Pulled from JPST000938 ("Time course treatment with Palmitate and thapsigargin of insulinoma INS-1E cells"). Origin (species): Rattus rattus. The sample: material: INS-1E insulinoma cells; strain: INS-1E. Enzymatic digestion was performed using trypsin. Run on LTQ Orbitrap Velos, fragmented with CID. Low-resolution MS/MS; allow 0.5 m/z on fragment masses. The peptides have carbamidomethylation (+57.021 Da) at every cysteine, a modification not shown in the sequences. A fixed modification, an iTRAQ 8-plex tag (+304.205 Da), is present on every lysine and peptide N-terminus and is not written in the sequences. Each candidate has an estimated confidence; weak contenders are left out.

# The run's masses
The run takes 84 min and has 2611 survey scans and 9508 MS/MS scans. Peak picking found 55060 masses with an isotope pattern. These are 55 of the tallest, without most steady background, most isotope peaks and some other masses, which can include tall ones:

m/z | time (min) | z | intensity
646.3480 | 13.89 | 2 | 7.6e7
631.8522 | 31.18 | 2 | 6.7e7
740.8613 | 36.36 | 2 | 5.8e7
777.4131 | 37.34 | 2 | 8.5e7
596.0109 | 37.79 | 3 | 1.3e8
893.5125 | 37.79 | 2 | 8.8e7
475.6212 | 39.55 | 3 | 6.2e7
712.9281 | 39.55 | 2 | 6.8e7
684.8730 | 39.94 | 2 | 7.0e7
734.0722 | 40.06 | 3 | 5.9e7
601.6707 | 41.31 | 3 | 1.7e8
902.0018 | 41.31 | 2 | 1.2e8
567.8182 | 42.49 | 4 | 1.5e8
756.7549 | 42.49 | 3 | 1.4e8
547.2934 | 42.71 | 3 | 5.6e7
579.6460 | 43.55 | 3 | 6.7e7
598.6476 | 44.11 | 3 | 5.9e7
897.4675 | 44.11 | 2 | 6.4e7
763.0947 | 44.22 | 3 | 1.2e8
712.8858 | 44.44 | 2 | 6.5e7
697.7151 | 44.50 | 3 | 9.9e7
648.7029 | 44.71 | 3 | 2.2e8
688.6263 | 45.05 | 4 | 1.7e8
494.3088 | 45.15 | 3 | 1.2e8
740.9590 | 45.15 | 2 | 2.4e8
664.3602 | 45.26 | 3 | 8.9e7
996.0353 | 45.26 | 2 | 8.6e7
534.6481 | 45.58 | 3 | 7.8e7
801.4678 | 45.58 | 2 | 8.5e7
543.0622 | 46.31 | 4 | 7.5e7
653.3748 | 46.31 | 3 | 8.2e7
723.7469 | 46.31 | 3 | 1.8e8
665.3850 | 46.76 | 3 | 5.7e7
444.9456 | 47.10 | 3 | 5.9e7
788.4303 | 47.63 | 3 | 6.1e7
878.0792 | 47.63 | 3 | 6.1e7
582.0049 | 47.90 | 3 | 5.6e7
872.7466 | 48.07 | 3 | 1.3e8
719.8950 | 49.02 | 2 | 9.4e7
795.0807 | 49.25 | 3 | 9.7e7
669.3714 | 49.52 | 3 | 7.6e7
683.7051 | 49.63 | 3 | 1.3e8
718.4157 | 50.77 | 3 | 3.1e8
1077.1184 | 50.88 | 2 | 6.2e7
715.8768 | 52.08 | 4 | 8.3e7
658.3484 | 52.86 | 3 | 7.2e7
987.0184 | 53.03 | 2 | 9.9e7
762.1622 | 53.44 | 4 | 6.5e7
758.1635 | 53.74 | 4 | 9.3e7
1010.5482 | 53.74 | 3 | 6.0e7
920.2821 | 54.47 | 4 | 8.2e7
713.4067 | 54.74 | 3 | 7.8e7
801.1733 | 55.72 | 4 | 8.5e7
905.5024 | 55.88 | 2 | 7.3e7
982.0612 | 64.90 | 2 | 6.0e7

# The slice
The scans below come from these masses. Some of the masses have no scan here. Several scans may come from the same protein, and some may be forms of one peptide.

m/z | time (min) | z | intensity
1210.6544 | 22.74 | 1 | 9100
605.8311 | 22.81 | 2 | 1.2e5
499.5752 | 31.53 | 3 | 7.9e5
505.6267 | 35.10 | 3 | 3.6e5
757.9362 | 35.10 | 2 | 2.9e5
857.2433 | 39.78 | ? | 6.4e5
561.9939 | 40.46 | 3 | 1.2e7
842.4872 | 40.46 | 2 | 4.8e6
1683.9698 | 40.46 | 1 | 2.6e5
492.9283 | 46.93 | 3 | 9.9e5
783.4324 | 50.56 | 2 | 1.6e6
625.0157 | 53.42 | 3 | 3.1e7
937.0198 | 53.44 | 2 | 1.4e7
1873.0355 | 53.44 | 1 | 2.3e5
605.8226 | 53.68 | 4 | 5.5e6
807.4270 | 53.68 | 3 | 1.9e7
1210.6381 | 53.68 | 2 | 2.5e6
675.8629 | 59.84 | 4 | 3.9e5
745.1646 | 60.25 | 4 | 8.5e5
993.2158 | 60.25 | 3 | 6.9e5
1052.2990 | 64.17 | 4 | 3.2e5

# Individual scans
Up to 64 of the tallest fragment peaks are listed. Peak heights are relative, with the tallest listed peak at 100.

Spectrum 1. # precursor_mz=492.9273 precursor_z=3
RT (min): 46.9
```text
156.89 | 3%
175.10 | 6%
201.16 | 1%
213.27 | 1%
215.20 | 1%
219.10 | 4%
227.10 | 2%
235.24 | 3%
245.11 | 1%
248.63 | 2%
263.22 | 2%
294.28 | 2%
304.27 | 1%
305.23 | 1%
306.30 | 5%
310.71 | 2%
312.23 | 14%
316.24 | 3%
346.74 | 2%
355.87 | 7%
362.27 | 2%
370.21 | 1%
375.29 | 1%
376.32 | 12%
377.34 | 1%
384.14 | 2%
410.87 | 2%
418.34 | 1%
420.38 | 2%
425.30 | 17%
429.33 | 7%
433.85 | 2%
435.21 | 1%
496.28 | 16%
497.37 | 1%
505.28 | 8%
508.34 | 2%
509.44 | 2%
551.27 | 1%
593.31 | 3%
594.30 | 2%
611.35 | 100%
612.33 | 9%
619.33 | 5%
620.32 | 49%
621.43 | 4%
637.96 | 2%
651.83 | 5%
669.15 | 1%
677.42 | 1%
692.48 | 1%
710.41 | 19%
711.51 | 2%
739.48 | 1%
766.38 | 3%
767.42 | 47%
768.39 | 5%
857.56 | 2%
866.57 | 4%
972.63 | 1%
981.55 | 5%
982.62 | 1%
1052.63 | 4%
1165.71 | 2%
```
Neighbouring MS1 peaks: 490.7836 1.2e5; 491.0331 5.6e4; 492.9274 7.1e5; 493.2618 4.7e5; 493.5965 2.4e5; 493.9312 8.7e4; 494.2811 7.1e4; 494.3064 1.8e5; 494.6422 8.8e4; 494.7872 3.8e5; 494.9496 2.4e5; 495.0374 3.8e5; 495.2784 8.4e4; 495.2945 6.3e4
Fragment annotation:
175.10  y(1)
248.63  y(4) 2+
306.30  y(5) 2+
312.23  y(2)
346.74  y(6)-H2O 2+
355.87  y(6) 2+
376.32  b(1)
377.34  b(1) isotope
425.30  y(3)
429.33  y(7) 2+
496.28  y(4)
497.37  y(4) isotope
505.28  b(2)
593.31  y(5)-H2O
594.30  y(5)-H2O isotope
611.35  y(5)
612.33  y(5) isotope
620.32  b(3)
621.43  b(3) isotope
651.83  b(9) 2+
710.41  y(6)
711.51  y(6) isotope
767.42  b(4)
768.39  b(4) isotope
866.57  b(5)
981.55  b(6)
982.62  b(6) isotope
1052.63  b(7)
Best candidate: AEDFVDALHR
ID confidence: 99%

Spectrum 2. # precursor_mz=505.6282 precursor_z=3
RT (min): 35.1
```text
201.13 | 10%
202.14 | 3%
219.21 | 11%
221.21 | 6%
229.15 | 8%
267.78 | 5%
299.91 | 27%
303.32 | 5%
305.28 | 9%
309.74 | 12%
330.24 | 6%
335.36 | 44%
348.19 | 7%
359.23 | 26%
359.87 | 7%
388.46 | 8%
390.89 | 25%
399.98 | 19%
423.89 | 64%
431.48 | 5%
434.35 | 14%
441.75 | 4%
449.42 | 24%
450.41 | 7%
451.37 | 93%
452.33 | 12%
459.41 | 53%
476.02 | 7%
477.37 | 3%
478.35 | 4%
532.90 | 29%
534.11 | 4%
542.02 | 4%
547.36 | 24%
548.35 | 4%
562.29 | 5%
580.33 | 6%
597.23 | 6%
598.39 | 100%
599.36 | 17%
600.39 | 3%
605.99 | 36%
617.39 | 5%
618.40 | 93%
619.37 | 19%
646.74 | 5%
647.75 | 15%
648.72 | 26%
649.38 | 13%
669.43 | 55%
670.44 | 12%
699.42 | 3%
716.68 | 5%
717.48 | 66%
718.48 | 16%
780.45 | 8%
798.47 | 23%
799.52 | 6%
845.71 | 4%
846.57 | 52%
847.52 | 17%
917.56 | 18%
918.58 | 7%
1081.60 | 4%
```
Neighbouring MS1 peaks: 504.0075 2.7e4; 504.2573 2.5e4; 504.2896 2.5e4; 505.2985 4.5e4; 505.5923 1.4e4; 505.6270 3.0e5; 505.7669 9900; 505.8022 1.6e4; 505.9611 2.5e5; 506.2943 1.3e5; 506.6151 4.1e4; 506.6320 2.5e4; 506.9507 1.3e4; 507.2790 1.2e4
Fragment annotation:
299.91  y(2) 2+
309.74  b(3) 2+
335.36  y(3) 2+
359.23  b(4) 2+
390.89  y(4)-H2O 2+
399.98  y(4) 2+
423.89  b(5) 2+
434.35  b(1) or y(1)-NH3
449.42  y(5) 2+
451.37  y(1)
452.33  y(1) isotope
459.41  b(6) 2+
547.36  b(2)
548.35  b(2) isotope
580.33  y(2)-H2O
598.39  y(2)
599.36  y(2) isotope
618.40  b(3)
619.37  b(3) isotope
669.43  y(3)
670.44  y(3) isotope
699.42  b(4)-H2O
717.48  b(4)
718.48  b(4) isotope
780.45  y(4)-H2O
798.47  y(4)
799.52  y(4) isotope
846.57  b(5)
847.52  b(5) isotope
917.56  b(6)
918.58  b(6) isotope
1081.60  y(7)
Best candidate: ELAVEAM[+15.9949]K
ID confidence: 99%

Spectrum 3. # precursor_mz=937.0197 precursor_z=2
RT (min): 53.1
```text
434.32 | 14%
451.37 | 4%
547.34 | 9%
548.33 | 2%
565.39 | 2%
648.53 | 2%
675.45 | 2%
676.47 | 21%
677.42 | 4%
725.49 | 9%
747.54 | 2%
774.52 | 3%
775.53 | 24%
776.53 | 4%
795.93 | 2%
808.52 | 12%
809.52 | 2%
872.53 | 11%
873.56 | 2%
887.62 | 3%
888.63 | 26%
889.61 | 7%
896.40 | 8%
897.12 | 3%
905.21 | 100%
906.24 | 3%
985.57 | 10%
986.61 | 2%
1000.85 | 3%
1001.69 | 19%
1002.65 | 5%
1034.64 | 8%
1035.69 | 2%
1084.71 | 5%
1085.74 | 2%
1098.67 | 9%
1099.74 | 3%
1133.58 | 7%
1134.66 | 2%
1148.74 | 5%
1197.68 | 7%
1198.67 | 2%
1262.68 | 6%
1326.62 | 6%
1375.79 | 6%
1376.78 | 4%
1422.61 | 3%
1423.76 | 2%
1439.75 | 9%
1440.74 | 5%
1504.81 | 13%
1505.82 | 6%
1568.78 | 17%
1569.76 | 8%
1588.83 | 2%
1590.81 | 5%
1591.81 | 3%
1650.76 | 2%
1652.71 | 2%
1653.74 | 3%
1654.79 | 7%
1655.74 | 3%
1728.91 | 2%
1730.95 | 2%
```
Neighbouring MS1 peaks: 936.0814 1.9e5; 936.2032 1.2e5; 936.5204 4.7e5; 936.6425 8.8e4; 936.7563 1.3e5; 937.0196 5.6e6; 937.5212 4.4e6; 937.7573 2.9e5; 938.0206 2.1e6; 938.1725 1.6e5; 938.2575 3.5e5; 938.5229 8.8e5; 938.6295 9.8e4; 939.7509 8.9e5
Fragment annotation:
434.32  b(1)
451.37  y(1)
547.34  b(2)
565.39  y(2)
648.53  a(3)
676.47  b(3)
677.42  b(3) isotope
725.49  y(3)
747.54  a(4)
775.53  b(4)
776.53  b(4) isotope
872.53  y(4)
873.56  y(4) isotope
888.63  b(5)
889.61  b(5) isotope
985.57  y(5)
986.61  y(5) isotope
1001.69  b(6)
1002.65  b(6) isotope
1098.67  y(6)
1099.74  y(6) isotope
1148.74  b(7)
1197.68  y(7)
1198.67  y(7) isotope
1439.75  y(9)
1440.74  y(9) isotope
Best candidate: ELEVLLM[+15.9949]CNK
ID confidence: 99%

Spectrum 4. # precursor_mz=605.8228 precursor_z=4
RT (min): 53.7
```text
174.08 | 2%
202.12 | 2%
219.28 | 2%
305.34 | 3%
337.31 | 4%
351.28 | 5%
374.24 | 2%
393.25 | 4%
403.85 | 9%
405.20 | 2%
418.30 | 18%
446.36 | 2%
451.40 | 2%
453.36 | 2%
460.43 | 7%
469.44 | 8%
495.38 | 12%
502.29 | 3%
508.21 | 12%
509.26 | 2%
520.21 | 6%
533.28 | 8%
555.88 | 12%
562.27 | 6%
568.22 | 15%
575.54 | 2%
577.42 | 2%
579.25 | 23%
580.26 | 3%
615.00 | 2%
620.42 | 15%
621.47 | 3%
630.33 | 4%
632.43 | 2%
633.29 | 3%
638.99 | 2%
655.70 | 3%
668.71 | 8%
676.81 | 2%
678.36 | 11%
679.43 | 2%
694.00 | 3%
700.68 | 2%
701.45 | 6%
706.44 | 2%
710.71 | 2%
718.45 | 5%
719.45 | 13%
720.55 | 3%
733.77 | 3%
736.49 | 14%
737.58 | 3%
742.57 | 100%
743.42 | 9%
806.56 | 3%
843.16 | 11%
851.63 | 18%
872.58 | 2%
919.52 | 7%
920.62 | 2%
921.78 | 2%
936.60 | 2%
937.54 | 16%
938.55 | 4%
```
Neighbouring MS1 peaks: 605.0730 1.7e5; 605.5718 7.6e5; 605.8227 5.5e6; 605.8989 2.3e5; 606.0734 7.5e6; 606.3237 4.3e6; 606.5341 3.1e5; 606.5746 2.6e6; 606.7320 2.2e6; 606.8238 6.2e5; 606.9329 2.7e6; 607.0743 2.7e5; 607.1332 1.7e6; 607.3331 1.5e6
Fragment annotation:
393.25  y(3)
418.30  b(1)
469.44  b(5) 2+
495.38  y(10) 3+
508.21  y(4)
509.26  y(4) isotope
533.28  b(2)
555.88  y(7) 2+
568.22  y(11) 3+
579.25  y(5)
580.26  y(5) isotope
620.42  b(3) or y(8) 2+
678.36  y(6)
679.43  y(6) isotope
694.00  y(9) 2+
701.45  b(4)-H2O
719.45  b(4)
720.55  b(4) isotope
742.57  y(10) 2+
851.63  y(11) 2+
919.52  b(5)-H2O
920.62  b(5)-H2O isotope
937.54  b(5)
938.55  b(5) isotope
Best candidate: IDSVW[+31.9898]PFEKVADAM[+15.9949]R
ID confidence: 90%

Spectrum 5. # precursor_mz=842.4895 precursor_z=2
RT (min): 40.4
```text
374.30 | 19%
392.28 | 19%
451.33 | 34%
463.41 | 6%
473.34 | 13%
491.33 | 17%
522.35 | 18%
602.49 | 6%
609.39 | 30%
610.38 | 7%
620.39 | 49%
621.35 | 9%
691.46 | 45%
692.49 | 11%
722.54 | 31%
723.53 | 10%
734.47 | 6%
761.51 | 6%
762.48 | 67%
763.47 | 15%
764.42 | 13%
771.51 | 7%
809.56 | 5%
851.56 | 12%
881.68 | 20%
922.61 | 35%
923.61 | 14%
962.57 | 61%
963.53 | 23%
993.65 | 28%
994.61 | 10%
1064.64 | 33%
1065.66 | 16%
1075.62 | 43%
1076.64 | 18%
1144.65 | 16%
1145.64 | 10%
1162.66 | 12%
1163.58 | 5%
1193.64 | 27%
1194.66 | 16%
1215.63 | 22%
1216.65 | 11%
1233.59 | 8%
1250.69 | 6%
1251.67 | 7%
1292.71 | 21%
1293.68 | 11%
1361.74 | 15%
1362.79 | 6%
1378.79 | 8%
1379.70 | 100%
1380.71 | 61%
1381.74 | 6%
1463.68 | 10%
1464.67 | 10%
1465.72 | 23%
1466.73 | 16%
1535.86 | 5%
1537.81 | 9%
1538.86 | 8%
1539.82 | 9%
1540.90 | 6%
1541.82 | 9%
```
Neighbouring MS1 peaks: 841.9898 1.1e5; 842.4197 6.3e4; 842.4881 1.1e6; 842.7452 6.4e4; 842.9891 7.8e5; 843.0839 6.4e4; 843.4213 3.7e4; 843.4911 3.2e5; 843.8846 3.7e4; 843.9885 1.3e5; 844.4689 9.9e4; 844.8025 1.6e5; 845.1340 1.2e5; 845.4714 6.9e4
Fragment annotation:
392.28  b(1)
451.33  y(1)
463.41  a(2)
473.34  b(2)-H2O
491.33  b(2)
522.35  y(2)
602.49  b(3)-H2O
609.39  y(3)
610.38  y(3) isotope
620.39  b(3)
621.35  b(3) isotope
691.46  b(4)
692.49  b(4) isotope
722.54  y(4)
723.53  y(4) isotope
734.47  a(5)
762.48  b(5)
763.47  b(5) isotope
851.56  y(5)
922.61  y(6)
923.61  y(6) isotope
962.57  b(7)
963.53  b(7) isotope
993.65  y(7)
994.61  y(7) isotope
1064.64  y(8)
1065.66  y(8) isotope
1075.62  b(8)
1076.64  b(8) isotope
1144.65  b(9)-H2O
1145.64  b(9)-H2O isotope
1162.66  b(9)
1163.58  b(9) isotope
1193.64  y(9)
1194.66  y(9) isotope
1215.63  b(10)-H2O
1216.65  b(10)-H2O isotope
1233.59  b(10)
1292.71  y(10)
1293.68  y(10) isotope
Best candidate: SVEAAAELSAK
ID confidence: 99%

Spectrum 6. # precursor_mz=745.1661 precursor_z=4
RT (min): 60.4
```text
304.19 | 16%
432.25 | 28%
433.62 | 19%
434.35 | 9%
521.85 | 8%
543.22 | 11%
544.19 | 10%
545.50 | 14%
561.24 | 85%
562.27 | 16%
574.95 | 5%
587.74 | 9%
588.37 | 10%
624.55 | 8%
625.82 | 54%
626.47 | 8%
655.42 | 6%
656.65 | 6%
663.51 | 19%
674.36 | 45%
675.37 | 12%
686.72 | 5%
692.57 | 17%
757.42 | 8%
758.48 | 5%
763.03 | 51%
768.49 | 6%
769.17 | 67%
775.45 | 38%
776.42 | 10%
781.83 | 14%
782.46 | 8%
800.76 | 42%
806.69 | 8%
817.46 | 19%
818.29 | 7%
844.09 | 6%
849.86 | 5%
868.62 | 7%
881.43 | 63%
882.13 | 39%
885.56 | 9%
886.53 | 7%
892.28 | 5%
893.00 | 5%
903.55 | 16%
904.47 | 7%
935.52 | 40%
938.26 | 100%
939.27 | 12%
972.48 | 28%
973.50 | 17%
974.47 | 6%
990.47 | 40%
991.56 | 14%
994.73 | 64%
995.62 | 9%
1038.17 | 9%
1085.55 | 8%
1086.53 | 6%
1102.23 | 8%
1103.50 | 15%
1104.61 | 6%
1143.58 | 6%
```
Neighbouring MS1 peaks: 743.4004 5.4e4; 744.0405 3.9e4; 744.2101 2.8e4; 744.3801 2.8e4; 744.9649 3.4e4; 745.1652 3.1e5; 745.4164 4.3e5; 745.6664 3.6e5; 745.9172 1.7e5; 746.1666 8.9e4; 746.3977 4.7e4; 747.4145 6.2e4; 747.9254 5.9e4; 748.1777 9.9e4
Fragment annotation:
304.19  y(2)
432.25  y(3)
434.35  b(1)
543.22  y(4)-H2O
561.24  y(4)
562.27  y(4) isotope
574.95  b(5) 2+
624.55  b(6) 2+
674.36  y(5)
675.37  y(5) isotope
757.42  y(6)-H2O
758.48  y(6)-H2O isotope
775.45  y(6)
776.42  y(6) isotope
817.46  b(10) 2+
881.43  b(11) 2+
885.56  y(7)-H2O
903.55  y(7)
904.47  y(7) isotope
938.26  b(12) 2+
972.48  y(8)-H2O
990.47  y(8)
991.56  y(8) isotope
994.73  b(13) 2+
1038.17  b(14) 2+
1085.55  y(9)-H2O
1102.23  b(15) 2+
1103.50  y(9)
1104.61  y(9) isotope
Best candidate: EKPGQVSEVAQLISQTLEQER
ID confidence: 99%

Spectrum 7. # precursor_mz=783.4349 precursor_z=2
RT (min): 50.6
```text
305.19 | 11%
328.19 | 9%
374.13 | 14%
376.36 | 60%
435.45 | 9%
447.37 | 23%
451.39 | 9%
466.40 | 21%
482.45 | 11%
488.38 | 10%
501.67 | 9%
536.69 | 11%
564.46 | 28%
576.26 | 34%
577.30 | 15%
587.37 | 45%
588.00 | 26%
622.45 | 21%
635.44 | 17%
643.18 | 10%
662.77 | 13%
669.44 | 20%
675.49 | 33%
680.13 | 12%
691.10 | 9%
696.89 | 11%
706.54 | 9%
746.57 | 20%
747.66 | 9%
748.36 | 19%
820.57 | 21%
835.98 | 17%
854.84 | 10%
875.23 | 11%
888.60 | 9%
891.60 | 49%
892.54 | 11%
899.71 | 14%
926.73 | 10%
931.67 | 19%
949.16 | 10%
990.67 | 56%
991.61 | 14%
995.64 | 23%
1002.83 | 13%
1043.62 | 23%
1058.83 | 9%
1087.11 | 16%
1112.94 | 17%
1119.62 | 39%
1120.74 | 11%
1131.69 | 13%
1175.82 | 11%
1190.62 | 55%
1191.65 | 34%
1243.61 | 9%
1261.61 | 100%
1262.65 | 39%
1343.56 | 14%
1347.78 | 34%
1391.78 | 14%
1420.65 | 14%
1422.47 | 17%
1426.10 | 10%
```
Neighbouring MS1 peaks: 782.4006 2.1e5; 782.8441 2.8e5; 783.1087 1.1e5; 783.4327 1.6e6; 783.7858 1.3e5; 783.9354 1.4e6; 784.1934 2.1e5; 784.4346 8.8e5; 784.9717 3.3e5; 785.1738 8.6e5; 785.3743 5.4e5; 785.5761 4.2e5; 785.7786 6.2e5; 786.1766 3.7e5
Fragment annotation:
376.36  b(1)
435.45  y(3)
447.37  b(2)
564.46  y(4)
576.26  b(3)
577.30  b(3) isotope
635.44  y(5)
675.49  b(4)
706.54  y(6)
746.57  b(5)
747.66  b(5) isotope
820.57  y(7)
891.60  y(8)
892.54  y(8) isotope
931.67  b(7)
990.67  y(9)
991.61  y(9) isotope
1119.62  y(10)
1120.74  y(10) isotope
1131.69  b(9)
1190.62  y(11)
1191.65  y(11) isotope
1391.78  b(11)
Best candidate: AAEVANAAEFIR
ID confidence: 99%

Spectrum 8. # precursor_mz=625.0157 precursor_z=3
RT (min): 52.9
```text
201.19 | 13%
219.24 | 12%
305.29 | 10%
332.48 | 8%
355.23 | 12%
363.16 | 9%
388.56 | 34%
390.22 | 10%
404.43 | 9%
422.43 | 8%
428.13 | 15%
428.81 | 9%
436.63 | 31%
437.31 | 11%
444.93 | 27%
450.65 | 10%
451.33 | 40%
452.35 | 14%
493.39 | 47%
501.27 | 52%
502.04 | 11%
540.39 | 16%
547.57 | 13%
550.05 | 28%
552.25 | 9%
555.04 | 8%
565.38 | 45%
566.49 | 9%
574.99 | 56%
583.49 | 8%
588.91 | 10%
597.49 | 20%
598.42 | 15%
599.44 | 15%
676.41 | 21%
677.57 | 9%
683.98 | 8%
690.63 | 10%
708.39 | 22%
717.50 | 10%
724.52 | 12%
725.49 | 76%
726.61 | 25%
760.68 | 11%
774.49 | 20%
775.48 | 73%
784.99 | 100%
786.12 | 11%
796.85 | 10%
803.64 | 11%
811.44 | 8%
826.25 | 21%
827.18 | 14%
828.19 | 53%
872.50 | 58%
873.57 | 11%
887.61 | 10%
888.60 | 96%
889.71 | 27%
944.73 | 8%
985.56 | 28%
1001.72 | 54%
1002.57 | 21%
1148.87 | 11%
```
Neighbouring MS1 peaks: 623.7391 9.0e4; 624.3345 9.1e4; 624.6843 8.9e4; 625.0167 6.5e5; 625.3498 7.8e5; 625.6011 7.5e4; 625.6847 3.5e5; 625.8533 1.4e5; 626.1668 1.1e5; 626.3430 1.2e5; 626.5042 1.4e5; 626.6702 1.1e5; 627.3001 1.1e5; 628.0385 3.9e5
The same neutral mass as scan 3, at another charge and at about the same time. Recurring here: scan 3's b(4), b(5), b(6), y(1), y(2), y(3), y(4) and y(5).
Fragment annotation:
444.93  b(5) 2+
451.33  y(1)
452.35  y(1) isotope
493.39  y(5) 2+
501.27  b(6) 2+
550.05  y(6) 2+
565.38  y(2)
566.49  y(2) isotope
574.99  b(7) 2+
599.44  y(7) 2+
676.41  b(3)
677.57  b(3) isotope
708.39  y(3)-NH3
725.49  y(3)
726.61  y(3) isotope
775.48  b(4)
872.50  y(4)
873.57  y(4) isotope
888.60  b(5)
889.71  b(5) isotope
985.56  y(5)
1001.72  b(6)
1002.57  b(6) isotope
Best candidate: ELEVLLM[+15.9949]CNK
ID confidence: 99%

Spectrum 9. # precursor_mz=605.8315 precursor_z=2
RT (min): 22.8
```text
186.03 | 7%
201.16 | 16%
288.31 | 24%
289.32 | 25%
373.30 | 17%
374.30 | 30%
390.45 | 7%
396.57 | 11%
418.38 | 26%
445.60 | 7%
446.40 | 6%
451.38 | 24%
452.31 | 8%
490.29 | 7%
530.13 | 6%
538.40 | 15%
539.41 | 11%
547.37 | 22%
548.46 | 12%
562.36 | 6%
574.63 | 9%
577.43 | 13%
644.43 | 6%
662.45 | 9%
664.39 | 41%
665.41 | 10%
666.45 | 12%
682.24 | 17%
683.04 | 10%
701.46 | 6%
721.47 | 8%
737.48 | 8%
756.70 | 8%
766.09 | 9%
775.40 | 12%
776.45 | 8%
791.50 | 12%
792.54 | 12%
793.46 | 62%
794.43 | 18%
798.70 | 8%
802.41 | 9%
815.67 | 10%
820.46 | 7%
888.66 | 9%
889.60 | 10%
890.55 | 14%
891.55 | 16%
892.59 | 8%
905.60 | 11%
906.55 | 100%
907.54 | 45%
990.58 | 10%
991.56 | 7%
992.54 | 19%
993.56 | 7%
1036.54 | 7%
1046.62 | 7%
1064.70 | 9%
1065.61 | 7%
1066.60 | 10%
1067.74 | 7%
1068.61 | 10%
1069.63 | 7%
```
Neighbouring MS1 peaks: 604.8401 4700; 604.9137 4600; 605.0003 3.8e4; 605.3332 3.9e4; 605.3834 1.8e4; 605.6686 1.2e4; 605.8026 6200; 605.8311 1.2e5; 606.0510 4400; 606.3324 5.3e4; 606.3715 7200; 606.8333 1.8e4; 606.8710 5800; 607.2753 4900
Fragment annotation:
289.32  y(5) 2+
374.30  y(3)-NH3
390.45  a(1)
418.38  b(1)
490.29  y(4)
547.37  b(2)
577.43  y(5)
664.39  y(6)
665.41  y(6) isotope
721.47  b(4)
775.40  y(7)-H2O
793.46  y(7)
794.43  y(7) isotope
820.46  b(5)
889.60  b(6)-H2O
1036.54  b(7)
Best candidate: LESSVSER
ID confidence: 99%

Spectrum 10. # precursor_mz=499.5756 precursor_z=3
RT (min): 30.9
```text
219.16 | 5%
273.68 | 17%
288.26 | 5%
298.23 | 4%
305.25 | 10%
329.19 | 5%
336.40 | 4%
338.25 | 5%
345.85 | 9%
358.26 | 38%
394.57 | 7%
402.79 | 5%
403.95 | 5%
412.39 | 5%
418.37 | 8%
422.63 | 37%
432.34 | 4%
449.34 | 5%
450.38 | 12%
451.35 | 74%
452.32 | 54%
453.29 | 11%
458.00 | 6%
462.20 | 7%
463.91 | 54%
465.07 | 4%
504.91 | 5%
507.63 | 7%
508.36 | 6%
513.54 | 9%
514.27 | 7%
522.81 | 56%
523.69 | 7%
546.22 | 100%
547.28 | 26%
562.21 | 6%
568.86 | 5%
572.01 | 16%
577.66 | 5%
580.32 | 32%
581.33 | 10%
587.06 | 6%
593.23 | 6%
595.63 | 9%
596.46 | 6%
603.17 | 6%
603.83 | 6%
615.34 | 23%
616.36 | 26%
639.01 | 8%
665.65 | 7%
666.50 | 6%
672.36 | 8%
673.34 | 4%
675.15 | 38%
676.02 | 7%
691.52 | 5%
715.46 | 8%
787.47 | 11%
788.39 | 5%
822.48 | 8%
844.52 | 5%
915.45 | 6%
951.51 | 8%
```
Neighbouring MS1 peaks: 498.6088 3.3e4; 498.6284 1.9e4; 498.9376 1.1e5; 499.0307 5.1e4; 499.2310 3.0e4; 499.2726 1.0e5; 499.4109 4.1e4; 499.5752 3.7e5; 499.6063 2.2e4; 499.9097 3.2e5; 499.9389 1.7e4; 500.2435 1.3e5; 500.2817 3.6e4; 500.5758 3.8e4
Fragment annotation:
345.85  y(5)-H2O 2+
418.37  b(1)
463.91  y(3)
465.07  y(3) isotope
593.23  y(4)
Best candidate: IEELDECER
ID confidence: 25%

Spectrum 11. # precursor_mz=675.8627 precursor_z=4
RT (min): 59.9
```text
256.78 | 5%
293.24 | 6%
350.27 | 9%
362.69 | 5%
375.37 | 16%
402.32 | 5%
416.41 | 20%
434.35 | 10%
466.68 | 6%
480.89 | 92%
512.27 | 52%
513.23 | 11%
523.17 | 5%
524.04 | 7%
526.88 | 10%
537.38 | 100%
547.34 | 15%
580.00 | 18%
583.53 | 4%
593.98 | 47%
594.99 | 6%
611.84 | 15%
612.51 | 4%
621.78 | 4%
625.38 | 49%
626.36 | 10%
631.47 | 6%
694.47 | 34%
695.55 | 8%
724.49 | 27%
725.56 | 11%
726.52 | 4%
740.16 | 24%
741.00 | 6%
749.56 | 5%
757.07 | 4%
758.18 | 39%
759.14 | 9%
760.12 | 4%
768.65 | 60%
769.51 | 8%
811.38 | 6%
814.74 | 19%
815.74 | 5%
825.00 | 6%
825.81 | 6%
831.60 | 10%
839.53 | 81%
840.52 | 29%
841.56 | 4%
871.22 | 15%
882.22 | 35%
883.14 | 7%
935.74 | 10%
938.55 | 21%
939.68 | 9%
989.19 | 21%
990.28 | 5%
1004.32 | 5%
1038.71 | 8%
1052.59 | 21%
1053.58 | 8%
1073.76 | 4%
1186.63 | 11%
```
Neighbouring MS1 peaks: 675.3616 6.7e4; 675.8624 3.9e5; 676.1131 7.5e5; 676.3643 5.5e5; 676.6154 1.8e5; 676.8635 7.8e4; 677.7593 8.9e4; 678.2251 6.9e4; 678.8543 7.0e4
Fragment annotation:
256.78  y(4) 2+
362.69  y(6) 2+
375.37  y(3)
416.41  b(4) 2+
434.35  b(1)
480.89  b(5) 2+
512.27  y(4)
513.23  y(4) isotope
526.88  y(9) 2+
537.38  b(6) 2+
547.34  b(2)
583.53  y(10) 2+
593.98  b(7) 2+
611.84  y(11) 2+
625.38  y(5)
626.36  y(5) isotope
694.47  b(3)
695.55  b(3) isotope
724.49  y(6)
725.56  y(6) isotope
740.16  b(9) 2+
758.18  y(13) 2+
768.65  b(10) 2+
814.74  y(14) 2+
825.00  b(11) 2+
831.60  b(4)
839.53  y(7)
840.52  y(7) isotope
871.22  y(15) 2+
882.22  b(12) 2+
935.74  y(16) 2+
938.55  y(8)
939.68  y(8) isotope
989.19  b(14) 2+
1004.32  y(17) 2+
1038.71  b(15) 2+
1052.59  y(9)
1053.58  y(9) isotope
1073.76  b(6)
1186.63  b(7)
Best candidate: ELFHELIYEGINVDVIHAER
ID confidence: 99%

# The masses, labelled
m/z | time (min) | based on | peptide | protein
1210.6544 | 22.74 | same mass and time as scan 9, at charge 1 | LESSVSER | Ppp1r9a
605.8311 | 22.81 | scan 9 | LESSVSER | Ppp1r9a
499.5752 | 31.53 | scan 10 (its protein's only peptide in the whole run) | IEELDECER (only a guess) | Npat, if the peptide is right (rests on one peptide)
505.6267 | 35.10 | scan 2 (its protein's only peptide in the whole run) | ELAVEAM[+15.9949]K | Fblim1 (rests on one peptide)
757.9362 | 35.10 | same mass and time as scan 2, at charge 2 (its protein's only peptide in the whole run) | ELAVEAM[+15.9949]K | Fblim1 (rests on one peptide)
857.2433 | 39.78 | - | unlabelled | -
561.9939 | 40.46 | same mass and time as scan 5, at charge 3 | SVEAAAELSAK | Ptms
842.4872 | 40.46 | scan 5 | SVEAAAELSAK | Ptms
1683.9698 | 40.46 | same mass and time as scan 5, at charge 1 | SVEAAAELSAK | Ptms
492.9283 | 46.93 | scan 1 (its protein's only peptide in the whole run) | AEDFVDALHR | Fubp3 (rests on one peptide)
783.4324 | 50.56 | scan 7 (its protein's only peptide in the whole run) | AAEVANAAEFIR | Abcb10 (rests on one peptide)
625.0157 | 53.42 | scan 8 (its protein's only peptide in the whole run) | ELEVLLM[+15.9949]CNK | Rpl32 (rests on one peptide)
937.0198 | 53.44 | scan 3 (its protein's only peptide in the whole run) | ELEVLLM[+15.9949]CNK | Rpl32 (rests on one peptide)
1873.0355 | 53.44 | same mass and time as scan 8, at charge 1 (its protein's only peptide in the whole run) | ELEVLLM[+15.9949]CNK | Rpl32 (rests on one peptide)
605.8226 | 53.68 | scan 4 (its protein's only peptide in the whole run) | IDSVW[+31.9898]PFEKVADAM[+15.9949]R | Vat1 (rests on one peptide)
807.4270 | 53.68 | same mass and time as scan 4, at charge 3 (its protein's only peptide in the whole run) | IDSVW[+31.9898]PFEKVADAM[+15.9949]R | Vat1 (rests on one peptide)
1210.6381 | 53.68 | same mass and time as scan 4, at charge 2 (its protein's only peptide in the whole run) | IDSVW[+31.9898]PFEKVADAM[+15.9949]R | Vat1 (rests on one peptide)
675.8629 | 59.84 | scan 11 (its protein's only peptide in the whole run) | ELFHELIYEGINVDVIHAER | Probable ATP-dependent RNA helicase DDX52 (A1EC68) (rests on one peptide)
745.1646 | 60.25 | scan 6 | EKPGQVSEVAQLISQTLEQER | Ppp1r9a
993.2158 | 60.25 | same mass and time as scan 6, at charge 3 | EKPGQVSEVAQLISQTLEQER | Ppp1r9a
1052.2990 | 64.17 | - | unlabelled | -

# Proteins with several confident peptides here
- Scans 6 and 9: 2 peptides of Neurabin-1 (Ppp1r9a, O35867, Rattus norvegicus). These scans cover residues 116-123 and 592-612 of its 1095 residues.